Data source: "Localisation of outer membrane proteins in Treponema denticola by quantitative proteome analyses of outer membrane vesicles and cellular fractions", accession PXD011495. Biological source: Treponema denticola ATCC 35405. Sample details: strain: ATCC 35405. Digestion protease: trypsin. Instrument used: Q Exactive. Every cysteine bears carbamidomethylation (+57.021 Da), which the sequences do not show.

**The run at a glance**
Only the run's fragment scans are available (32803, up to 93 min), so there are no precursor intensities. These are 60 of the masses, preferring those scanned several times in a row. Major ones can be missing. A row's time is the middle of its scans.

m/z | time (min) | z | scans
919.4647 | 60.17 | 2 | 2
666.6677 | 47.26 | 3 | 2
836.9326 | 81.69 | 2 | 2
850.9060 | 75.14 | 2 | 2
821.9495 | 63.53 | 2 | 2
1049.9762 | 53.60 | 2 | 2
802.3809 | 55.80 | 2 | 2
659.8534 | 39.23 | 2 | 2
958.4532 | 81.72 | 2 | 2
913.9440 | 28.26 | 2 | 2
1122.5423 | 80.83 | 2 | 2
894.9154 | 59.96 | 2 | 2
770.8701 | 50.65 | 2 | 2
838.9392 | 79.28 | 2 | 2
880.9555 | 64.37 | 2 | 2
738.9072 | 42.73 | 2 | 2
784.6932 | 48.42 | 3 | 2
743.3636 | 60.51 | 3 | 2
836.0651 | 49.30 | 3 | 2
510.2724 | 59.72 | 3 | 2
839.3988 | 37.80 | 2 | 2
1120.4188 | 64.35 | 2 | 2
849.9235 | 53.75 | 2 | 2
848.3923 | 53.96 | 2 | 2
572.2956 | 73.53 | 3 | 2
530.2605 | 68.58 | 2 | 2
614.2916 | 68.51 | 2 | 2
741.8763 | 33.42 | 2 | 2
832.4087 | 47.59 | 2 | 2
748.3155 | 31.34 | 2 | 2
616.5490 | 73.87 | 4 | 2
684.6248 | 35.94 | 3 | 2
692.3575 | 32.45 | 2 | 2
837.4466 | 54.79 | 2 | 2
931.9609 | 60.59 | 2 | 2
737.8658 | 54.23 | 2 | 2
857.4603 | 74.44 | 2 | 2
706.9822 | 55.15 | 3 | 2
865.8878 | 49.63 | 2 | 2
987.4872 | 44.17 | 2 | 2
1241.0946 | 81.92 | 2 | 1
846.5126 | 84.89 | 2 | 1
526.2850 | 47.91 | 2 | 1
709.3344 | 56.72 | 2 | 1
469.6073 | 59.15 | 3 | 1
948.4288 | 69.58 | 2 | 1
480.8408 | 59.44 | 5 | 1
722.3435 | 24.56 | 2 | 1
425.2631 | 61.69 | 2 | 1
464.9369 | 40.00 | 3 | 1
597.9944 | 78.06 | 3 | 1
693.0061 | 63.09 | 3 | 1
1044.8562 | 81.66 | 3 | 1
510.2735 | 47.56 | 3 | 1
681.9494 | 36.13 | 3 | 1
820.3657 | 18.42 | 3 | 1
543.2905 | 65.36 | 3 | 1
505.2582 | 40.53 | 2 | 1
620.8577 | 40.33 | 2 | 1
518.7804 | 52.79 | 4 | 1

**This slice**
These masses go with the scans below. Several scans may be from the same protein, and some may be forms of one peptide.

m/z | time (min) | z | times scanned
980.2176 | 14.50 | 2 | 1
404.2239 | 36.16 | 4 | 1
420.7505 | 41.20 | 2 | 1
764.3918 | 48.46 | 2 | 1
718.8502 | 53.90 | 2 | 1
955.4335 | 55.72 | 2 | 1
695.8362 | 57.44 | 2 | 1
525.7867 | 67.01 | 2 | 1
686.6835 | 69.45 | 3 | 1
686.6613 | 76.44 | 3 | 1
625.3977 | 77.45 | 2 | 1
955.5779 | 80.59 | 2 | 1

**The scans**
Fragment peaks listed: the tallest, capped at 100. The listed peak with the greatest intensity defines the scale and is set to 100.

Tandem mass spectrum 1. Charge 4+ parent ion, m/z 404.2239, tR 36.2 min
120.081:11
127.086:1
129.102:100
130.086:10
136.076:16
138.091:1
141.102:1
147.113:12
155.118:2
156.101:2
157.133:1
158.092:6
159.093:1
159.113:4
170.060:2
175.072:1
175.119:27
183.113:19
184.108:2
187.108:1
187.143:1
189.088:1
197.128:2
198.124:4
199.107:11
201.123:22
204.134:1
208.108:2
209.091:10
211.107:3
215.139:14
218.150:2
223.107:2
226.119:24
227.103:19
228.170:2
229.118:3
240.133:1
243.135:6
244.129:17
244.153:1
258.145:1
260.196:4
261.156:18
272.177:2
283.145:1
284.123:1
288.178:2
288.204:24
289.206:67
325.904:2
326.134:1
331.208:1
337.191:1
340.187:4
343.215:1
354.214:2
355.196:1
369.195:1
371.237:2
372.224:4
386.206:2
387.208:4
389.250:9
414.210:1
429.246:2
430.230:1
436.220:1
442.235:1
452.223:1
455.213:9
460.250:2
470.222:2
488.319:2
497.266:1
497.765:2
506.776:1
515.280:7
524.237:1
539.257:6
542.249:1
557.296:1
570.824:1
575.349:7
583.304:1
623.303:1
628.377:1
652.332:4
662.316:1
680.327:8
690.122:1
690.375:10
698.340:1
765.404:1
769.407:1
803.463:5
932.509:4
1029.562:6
Annotated peaks: no ion series assigned
Proposed peptide: no peptide assigned

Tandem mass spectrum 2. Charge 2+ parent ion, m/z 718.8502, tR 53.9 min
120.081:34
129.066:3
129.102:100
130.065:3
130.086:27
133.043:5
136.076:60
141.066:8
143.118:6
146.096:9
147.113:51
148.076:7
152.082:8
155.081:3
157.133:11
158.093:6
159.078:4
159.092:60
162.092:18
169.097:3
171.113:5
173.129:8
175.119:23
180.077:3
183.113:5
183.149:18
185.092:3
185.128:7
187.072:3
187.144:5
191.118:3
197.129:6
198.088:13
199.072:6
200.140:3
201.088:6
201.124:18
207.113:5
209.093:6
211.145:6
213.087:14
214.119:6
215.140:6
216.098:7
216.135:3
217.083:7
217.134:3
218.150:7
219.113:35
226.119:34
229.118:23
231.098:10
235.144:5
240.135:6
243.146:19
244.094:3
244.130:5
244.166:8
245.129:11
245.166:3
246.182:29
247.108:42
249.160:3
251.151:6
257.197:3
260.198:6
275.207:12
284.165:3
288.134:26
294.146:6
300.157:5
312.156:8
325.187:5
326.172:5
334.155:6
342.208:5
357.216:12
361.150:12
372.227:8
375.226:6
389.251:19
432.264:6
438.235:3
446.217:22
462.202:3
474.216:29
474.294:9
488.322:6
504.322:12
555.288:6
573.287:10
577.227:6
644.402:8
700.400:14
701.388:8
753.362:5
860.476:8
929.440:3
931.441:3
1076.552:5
Annotated peaks: no ion series assigned
Proposed peptide: unknown

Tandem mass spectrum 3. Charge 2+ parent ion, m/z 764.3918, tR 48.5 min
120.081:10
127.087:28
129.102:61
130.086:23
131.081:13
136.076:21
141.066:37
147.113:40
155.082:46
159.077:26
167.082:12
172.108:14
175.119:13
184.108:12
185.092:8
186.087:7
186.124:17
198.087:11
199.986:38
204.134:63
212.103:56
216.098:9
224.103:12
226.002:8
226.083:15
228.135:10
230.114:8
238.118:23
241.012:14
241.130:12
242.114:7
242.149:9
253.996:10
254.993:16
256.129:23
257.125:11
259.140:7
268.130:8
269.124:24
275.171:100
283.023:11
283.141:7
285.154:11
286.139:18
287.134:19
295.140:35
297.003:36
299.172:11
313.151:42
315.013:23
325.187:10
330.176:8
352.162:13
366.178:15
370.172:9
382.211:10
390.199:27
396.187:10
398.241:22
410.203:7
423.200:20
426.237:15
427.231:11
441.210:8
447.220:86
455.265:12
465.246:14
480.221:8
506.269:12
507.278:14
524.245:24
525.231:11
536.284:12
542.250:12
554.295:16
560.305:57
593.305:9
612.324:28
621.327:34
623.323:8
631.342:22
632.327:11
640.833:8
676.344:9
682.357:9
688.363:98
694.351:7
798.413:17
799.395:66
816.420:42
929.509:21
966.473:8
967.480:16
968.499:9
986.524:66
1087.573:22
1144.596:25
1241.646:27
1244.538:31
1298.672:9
Annotated peaks: no ion series assigned
Proposed peptide: not identified

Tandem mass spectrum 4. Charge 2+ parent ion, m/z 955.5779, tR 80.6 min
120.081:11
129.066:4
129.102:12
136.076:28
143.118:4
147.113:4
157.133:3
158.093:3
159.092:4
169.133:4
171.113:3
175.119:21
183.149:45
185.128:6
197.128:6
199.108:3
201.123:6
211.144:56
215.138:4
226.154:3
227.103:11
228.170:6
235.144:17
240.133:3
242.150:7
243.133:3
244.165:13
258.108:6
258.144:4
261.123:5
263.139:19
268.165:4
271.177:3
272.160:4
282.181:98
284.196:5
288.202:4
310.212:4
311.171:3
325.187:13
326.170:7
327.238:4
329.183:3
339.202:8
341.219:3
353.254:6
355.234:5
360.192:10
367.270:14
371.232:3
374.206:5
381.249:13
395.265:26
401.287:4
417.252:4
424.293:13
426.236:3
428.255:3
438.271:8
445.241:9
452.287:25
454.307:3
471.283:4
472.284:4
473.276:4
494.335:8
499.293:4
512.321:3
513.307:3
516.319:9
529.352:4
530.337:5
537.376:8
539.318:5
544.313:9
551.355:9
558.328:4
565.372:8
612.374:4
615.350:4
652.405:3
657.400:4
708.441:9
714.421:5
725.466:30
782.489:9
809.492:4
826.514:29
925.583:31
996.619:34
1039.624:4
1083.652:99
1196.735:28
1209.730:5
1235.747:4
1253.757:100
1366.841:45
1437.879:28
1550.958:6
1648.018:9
Annotated peaks: {"175.119": "y(1) +R", "288.202": "y(2) +L", "401.287": "y(3) +L", "725.466": "y(6) +PVQ", "826.514": "y(7) +T", "925.583": "y(8) +V", "996.619": "y(9) +A", "1083.652": "y(10) +S", "1196.735": "y(11) +I", "1253.757": "y(12) +G", "1366.841": "y(13) +L", "1437.879": "y(14) +A", "1550.958": "y(15) +L", "1648.018": "y(16) +P", "263.139": "b(2) +VY", "360.192": "b(3) +P", "473.276": "b(4) +L", "544.313": "b(5) +A", "657.400": "b(6) +L", "714.421": "b(7) +G", "158.093": "y(1)-NH3", "271.177": "y(2)-NH3", "512.321": "y(4)-NH3", "708.441": "y(6)-NH3", "1235.747": "y(12)-H2O", "809.492": "b(8)-H2O", "235.144": "a(2)", "516.319": "a(5)", "143.118": "LG-CO internal", "157.133": "LA-CO internal", "169.133": "PV-CO internal", "171.113": "LG internal", "183.149": "PL-CO internal", "185.128": "LA internal", "197.128": "PV internal", "199.108": "TP internal", "201.123": "IS internal", "211.144": "PL internal", "240.133": "GIS-H2O internal", "242.150": "QL internal", "258.144": "GIS internal", "261.123": "YP internal", "272.160": "ISA internal", "282.181": "PLA internal", "284.196": "LGI internal", "325.187": "PVQ internal", "329.183": "GISA internal", "341.219": "VQL internal", "355.234": "QLL internal", "371.232": "LGIS internal", "374.206": "YPL internal", "395.265": "PLAL internal", "426.236": "TPVQ internal", "438.271": "PVQL internal", "452.287": "PLALG internal", "551.355": "PVQLL internal", "565.372": "PLALGI internal", "136.076": "imm Y"}
Proposed peptide: VYPLALGISAVTPVQLLR, firm, 99%
Protein: peptidoglycan glycosyltransferase (TDE_1741, Q73LX1)

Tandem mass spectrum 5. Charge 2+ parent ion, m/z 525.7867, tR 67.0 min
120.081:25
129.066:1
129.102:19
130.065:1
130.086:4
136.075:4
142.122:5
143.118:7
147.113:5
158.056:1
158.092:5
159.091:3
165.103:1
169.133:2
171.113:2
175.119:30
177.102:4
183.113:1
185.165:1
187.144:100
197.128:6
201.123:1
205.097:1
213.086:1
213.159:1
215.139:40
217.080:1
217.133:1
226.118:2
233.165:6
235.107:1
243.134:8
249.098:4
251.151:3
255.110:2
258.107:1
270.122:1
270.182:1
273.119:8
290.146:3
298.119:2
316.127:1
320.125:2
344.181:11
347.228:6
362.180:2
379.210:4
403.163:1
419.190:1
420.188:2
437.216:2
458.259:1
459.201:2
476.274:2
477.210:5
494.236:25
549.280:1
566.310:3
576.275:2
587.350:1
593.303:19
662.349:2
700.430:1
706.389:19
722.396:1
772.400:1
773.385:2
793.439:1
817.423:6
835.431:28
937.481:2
Annotated peaks: {"175.119": "y(1) +R", "290.146": "y(2) +D", "437.216": "y(3) +F", "494.236": "y(4) +G", "593.303": "y(5) +V", "706.389": "y(6) +L", "835.431": "y(7) +E", "215.139": "b(2) +TL", "344.181": "b(3) +E", "158.092": "y(1)-NH3", "273.119": "y(2)-NH3", "420.188": "y(3)-NH3", "477.210": "y(4)-NH3", "576.275": "y(5)-NH3", "817.423": "y(7)-H2O", "197.128": "b(2)-H2O", "187.144": "a(2)", "177.102": "GF-CO internal", "185.165": "LV-CO internal", "205.097": "GF internal", "213.159": "LV internal", "243.134": "LE internal", "270.182": "LVG internal", "320.125": "GFD internal", "419.190": "VGFD internal", "120.081": "imm F"}
Proposed peptide: TLELVGFDR as its M+1 isotope, firm, 99%
Protein: peptidoglycan glycosyltransferase (TDE_1741, Q73LX1)

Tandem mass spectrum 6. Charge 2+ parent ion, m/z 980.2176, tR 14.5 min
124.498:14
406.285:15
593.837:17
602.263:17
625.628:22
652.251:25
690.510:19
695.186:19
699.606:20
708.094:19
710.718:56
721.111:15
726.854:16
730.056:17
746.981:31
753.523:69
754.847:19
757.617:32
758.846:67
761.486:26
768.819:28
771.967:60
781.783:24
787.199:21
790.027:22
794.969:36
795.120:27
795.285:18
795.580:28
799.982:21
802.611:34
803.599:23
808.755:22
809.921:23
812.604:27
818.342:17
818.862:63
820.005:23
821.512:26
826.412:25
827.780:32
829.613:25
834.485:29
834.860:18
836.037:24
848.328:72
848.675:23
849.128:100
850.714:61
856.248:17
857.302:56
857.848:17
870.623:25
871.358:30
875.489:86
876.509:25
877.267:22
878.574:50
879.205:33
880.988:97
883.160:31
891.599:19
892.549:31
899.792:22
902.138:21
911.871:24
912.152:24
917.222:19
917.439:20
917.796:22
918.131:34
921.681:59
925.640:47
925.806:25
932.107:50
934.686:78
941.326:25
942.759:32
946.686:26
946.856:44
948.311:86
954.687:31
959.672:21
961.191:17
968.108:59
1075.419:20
Annotated peaks: no ion series assigned
Proposed peptide: no confident match

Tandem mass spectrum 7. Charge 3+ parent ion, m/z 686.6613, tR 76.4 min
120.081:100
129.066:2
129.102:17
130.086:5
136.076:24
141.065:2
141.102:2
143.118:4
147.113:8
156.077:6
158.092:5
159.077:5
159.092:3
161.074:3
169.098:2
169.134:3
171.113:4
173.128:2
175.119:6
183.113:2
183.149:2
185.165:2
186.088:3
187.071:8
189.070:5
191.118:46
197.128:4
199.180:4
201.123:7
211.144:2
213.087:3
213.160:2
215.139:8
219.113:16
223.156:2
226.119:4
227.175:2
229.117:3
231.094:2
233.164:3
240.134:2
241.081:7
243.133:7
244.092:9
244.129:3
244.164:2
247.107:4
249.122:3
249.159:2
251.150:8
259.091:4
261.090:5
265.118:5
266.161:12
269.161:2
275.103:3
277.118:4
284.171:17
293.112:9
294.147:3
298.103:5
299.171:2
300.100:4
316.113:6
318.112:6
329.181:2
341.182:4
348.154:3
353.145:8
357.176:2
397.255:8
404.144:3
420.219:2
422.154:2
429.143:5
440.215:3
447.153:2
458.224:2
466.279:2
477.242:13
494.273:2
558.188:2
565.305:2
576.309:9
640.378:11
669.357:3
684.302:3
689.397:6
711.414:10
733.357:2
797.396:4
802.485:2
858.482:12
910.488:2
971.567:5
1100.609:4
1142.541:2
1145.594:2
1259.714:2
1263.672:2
Annotated peaks: {"147.113": "y(1) +K", "284.171": "y(2) +H", "397.255": "y(3) +L", "640.378": "y(6) +GSV", "711.414": "y(7) +A", "858.482": "y(8) +F", "971.567": "y(9) +I", "1100.609": "y(10) +E", "1263.672": "y(11) +Y", "219.113": "b(2) +AF", "348.154": "b(3) +E", "129.102": "y(1)-H2O", "130.086": "y(1)-NH3", "266.161": "y(2)-H2O", "191.118": "a(2)", "129.066": "AG internal", "159.077": "EG-CO internal", "161.074": "GM-CO internal", "185.165": "VL-CO internal", "187.071": "EG internal", "189.070": "GM internal", "213.160": "VL internal", "215.139": "EI-CO internal", "223.156": "LH-CO internal", "226.119": "GSV-H2O internal", "241.081": "EE-H2O internal", "243.133": "EI internal", "244.129": "GSV internal", "249.122": "FE-CO internal", "251.150": "LH internal", "259.091": "EE internal", "261.090": "ME internal", "265.118": "EY-CO internal", "275.103": "EY-H2O internal", "277.118": "FE internal", "293.112": "EY internal", "298.103": "EEG-H2O internal", "300.100": "EGM-H2O internal", "316.113": "EEG internal", "318.112": "EGM internal", "404.144": "EYE-H2O internal", "422.154": "EYE internal", "447.153": "EEGM internal", "120.081": "imm F", "136.076": "imm Y"}
Proposed peptide: AFEEGMEYEIFAGSVLHK as its M+1 isotope, good, 90%

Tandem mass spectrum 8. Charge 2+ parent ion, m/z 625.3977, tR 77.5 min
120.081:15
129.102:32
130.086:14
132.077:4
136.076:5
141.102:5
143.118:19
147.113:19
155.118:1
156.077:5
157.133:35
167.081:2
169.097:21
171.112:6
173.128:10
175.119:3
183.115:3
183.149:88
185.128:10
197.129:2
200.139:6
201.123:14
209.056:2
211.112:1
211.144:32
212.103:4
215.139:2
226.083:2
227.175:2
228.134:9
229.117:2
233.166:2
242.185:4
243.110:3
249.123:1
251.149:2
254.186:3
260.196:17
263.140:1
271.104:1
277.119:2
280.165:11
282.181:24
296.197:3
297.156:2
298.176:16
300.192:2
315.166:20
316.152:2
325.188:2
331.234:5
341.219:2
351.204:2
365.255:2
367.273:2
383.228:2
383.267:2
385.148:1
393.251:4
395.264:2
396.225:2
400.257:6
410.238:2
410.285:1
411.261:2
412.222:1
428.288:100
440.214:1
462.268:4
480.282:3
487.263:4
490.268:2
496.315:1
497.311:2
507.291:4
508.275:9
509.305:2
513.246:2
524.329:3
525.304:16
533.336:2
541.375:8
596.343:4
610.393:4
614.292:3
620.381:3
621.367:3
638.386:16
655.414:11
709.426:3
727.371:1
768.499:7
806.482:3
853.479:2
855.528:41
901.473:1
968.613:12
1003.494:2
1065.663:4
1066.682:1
Annotated peaks: {"147.113": "y(1) +K", "260.196": "y(2) +I", "331.234": "y(3) +A", "428.288": "y(4) +P", "541.375": "y(5) +I", "655.414": "y(6) +N", "768.499": "y(7) +L", "855.528": "y(8) +S", "968.613": "y(9) +L", "1065.663": "y(10) +P", "533.336": "y(10) 2+", "185.128": "b(2) +AL", "282.181": "b(3) +P", "395.264": "b(4) +L", "709.426": "b(7) +SLN", "129.102": "y(1)-H2O", "130.086": "y(1)-NH3", "242.185": "y(2)-H2O", "411.261": "y(4)-NH3", "638.386": "y(6)-NH3", "524.329": "y(10)-H2O 2+", "157.133": "a(2)", "254.186": "a(3)", "367.273": "a(4)", "141.102": "PA-CO internal", "169.097": "PA internal", "173.128": "LS-CO internal", "183.149": "LP-CO internal", "200.139": "LN-CO internal", "201.123": "LS internal", "211.144": "LP internal", "228.134": "LN internal", "280.165": "PLS-H2O internal", "297.156": "SLN-H2O internal", "298.176": "PLS internal", "315.166": "SLN internal", "325.188": "NIP internal", "341.219": "LNI internal", "396.225": "NIPA internal", "525.304": "PLSLN internal"}
Proposed peptide: ALPLSLNIPAIK, firm, 99%
Protein: peptidoglycan glycosyltransferase (TDE_1741, Q73LX1)

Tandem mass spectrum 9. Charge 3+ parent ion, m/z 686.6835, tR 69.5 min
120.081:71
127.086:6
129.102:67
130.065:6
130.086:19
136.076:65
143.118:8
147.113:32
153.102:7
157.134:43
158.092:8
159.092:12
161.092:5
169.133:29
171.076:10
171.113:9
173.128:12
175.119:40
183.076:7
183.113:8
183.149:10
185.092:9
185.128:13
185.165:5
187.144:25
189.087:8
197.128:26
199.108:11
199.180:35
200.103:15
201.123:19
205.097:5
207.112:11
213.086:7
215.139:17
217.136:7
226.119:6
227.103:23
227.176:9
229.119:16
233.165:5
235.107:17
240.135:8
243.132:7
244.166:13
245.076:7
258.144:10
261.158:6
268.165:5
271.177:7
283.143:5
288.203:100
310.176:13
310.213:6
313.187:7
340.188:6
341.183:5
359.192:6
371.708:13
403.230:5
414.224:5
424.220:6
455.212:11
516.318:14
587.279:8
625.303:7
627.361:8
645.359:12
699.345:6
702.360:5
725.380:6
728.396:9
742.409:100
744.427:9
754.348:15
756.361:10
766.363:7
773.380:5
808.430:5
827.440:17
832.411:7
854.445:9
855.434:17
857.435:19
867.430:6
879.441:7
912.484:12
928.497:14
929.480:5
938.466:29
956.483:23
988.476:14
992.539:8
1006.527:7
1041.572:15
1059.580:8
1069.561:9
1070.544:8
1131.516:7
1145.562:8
Annotated peaks: {"175.119": "y(1) +R", "288.203": "y(2) +L", "403.230": "y(3) +D", "516.318": "y(4) +L", "645.359": "y(5) +E", "742.409": "y(6) +P", "371.708": "y(6) 2+", "857.435": "y(7) +D", "988.476": "y(8) +M", "185.128": "b(2) +AI", "699.345": "b(6)", "756.361": "b(7) +G", "855.434": "b(8) +V", "956.483": "b(9) +T", "1069.561": "b(10) +I", "158.092": "y(1)-NH3", "271.177": "y(2)-NH3", "725.380": "y(6)-NH3", "938.466": "b(9)-H2O", "157.134": "a(2)", "827.440": "a(8)", "1041.572": "a(10)", "240.135": "GVT-H2O internal", "258.144": "GVT internal", "340.188": "PEL internal", "455.212": "DPEL internal"}
Proposed peptide: AIENRDGVTIMDPELDLR as its M+1 isotope, firm, 99%
Protein: peptidoglycan glycosyltransferase (TDE_1741, Q73LX1)

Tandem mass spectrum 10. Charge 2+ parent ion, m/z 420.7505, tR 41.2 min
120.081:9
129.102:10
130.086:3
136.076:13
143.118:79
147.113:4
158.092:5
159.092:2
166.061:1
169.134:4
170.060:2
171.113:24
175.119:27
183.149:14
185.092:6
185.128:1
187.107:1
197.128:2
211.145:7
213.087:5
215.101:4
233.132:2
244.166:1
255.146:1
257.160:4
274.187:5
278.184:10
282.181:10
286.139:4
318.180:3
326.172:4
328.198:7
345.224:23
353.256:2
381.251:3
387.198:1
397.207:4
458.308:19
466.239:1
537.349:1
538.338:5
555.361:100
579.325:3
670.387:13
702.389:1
Annotated peaks: {"175.119": "y(1) +R", "274.187": "y(2) +V", "345.224": "y(3) +A", "458.308": "y(4) +I", "555.361": "y(5) +P", "278.184": "y(5) 2+", "670.387": "y(6) +D", "171.113": "b(2) +AV", "286.139": "b(3) +D", "158.092": "y(1)-NH3", "257.160": "y(2)-NH3", "328.198": "y(3)-NH3", "538.338": "y(5)-NH3", "143.118": "a(2)", "183.149": "PI-CO internal", "185.092": "DP-CO internal", "185.128": "IA internal", "187.107": "VD-CO internal", "211.145": "PI internal", "213.087": "DP internal", "215.101": "VD internal", "282.181": "PIA internal", "326.172": "DPI internal", "381.251": "PIAV internal", "397.207": "DPIA internal"}
Proposed peptide: AVDPIAVR, firm, 99%
Protein: peptidoglycan glycosyltransferase (TDE_1741, Q73LX1)

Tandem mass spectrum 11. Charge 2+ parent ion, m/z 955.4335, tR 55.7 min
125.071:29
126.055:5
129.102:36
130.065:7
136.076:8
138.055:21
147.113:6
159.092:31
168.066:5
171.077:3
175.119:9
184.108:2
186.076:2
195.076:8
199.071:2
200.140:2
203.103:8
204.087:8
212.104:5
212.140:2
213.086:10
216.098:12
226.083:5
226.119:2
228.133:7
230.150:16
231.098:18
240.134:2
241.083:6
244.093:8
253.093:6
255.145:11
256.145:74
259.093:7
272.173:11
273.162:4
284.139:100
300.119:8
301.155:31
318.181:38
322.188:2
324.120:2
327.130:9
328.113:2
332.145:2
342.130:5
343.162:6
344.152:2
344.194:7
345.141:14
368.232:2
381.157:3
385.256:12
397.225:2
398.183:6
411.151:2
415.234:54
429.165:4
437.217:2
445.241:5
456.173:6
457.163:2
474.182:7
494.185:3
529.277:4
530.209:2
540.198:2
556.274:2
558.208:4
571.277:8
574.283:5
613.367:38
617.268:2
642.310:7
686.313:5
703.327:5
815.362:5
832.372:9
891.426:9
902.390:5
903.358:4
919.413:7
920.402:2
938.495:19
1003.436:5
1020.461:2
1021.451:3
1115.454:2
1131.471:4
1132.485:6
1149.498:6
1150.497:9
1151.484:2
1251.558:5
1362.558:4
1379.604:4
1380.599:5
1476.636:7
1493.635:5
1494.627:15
Annotated peaks: {"318.181": "y(2) +WI", "415.234": "y(3) +P", "529.277": "y(4) +N", "230.150": "b(2) +TK", "344.194": "b(3) +N", "445.241": "b(4) +T", "574.283": "b(5) +E", "703.327": "b(6) +E", "832.372": "b(7) +E", "919.413": "b(8) +S", "1020.461": "b(9) +T", "1149.498": "b(10) +E", "1379.604": "b(12) +TE", "1493.635": "b(13) +N", "397.225": "y(3)-H2O", "212.140": "b(2)-H2O", "556.274": "b(5)-H2O", "686.313": "b(6)-NH3", "902.390": "b(8)-NH3", "1003.436": "b(9)-NH3", "1131.471": "b(10)-H2O", "1132.485": "b(10)-NH3", "617.268": "b(11)-NH3 2+", "1362.558": "b(12)-NH3", "327.130": "NTE-H2O internal", "332.145": "TET internal", "345.141": "NTE internal", "398.183": "NPW internal", "474.182": "NTEE internal", "159.092": "imm W", "1150.497": "b(10) 13C", "1380.599": "b(12) 13C", "1494.627": "b(13) 13C"}
Proposed peptide: TKNTEEESTETENPWI as its M+2 isotope, firm, 99%
Protein: peptidoglycan glycosyltransferase (TDE_1741, Q73LX1)

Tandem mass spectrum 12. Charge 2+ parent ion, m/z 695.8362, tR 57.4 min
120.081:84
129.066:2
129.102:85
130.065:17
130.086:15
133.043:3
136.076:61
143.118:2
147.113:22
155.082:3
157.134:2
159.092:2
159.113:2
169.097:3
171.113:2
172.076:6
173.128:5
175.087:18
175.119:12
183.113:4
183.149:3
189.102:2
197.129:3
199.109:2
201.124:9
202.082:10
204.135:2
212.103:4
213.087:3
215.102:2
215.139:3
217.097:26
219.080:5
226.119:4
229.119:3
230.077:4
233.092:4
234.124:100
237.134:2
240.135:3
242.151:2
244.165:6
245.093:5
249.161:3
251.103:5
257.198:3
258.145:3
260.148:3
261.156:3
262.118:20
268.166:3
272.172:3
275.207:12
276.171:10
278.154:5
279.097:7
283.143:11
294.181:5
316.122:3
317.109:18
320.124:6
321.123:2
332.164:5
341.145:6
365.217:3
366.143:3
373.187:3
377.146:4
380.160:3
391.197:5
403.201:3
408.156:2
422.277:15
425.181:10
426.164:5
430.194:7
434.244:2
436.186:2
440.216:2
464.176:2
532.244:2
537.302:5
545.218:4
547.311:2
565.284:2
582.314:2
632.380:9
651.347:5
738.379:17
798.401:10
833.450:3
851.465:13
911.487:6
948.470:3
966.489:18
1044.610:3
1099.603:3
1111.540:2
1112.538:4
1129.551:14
Annotated peaks: {"147.113": "y(1) +K", "275.207": "y(2) +K", "422.277": "y(3) +F", "537.302": "y(4) +D", "651.347": "y(5) +N", "738.379": "y(6) +S", "851.465": "y(7) +L", "966.489": "y(8) +D", "1129.551": "y(9) +Y", "565.284": "y(9) 2+", "262.118": "b(2) +NF", "425.181": "b(3) +Y", "129.102": "y(1)-H2O", "130.086": "y(1)-NH3", "257.198": "y(2)-H2O", "833.450": "y(7)-H2O", "948.470": "y(8)-H2O", "1111.540": "y(9)-H2O", "1112.538": "y(9)-NH3", "245.093": "b(2)-NH3", "408.156": "b(3)-NH3", "234.124": "a(2)", "173.128": "LS-CO internal", "183.113": "LS-H2O internal", "201.124": "LS internal", "202.082": "SN internal", "229.119": "DL internal", "230.077": "ND internal", "251.103": "YD-CO internal", "276.171": "FK internal", "279.097": "YD internal", "317.109": "SND internal", "377.146": "NDF internal", "391.197": "DFK internal", "426.164": "FYD internal", "430.194": "DLSN internal", "464.176": "SNDF internal", "120.081": "imm F", "136.076": "imm Y"}
Proposed peptide: NFYDLSNDFKK, firm, 99%
Protein: Antitoxin (TDE_1787, Q73LS5)

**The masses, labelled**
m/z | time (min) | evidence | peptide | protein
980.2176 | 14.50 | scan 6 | unknown | -
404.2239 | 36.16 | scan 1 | unknown | -
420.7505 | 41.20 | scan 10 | AVDPIAVR | peptidoglycan glycosyltransferase (Q73LX1)
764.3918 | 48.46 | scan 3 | unknown | -
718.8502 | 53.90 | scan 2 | unknown | -
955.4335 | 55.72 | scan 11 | TKNTEEESTETENPWI as its M+2 isotope | peptidoglycan glycosyltransferase (Q73LX1)
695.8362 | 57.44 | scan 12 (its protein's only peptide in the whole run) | NFYDLSNDFKK | Antitoxin (Q73LS5) (rests on one peptide)
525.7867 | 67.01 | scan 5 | TLELVGFDR as its M+1 isotope | peptidoglycan glycosyltransferase (Q73LX1)
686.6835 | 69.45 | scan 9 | AIENRDGVTIMDPELDLR as its M+1 isotope | peptidoglycan glycosyltransferase (Q73LX1)
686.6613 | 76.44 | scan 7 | AFEEGMEYEIFAGSVLHK as its M+1 isotope | -
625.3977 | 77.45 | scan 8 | ALPLSLNIPAIK | peptidoglycan glycosyltransferase (Q73LX1)
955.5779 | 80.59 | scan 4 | VYPLALGISAVTPVQLLR | peptidoglycan glycosyltransferase (Q73LX1)

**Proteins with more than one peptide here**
- Scans 4, 5, 8, 9, 10 and 11: 6 peptides of peptidoglycan glycosyltransferase (TDE_1741, Q73LX1). These scans cover residues 509-529, 553-570, 581-606 and 831-846 of its 846 residues.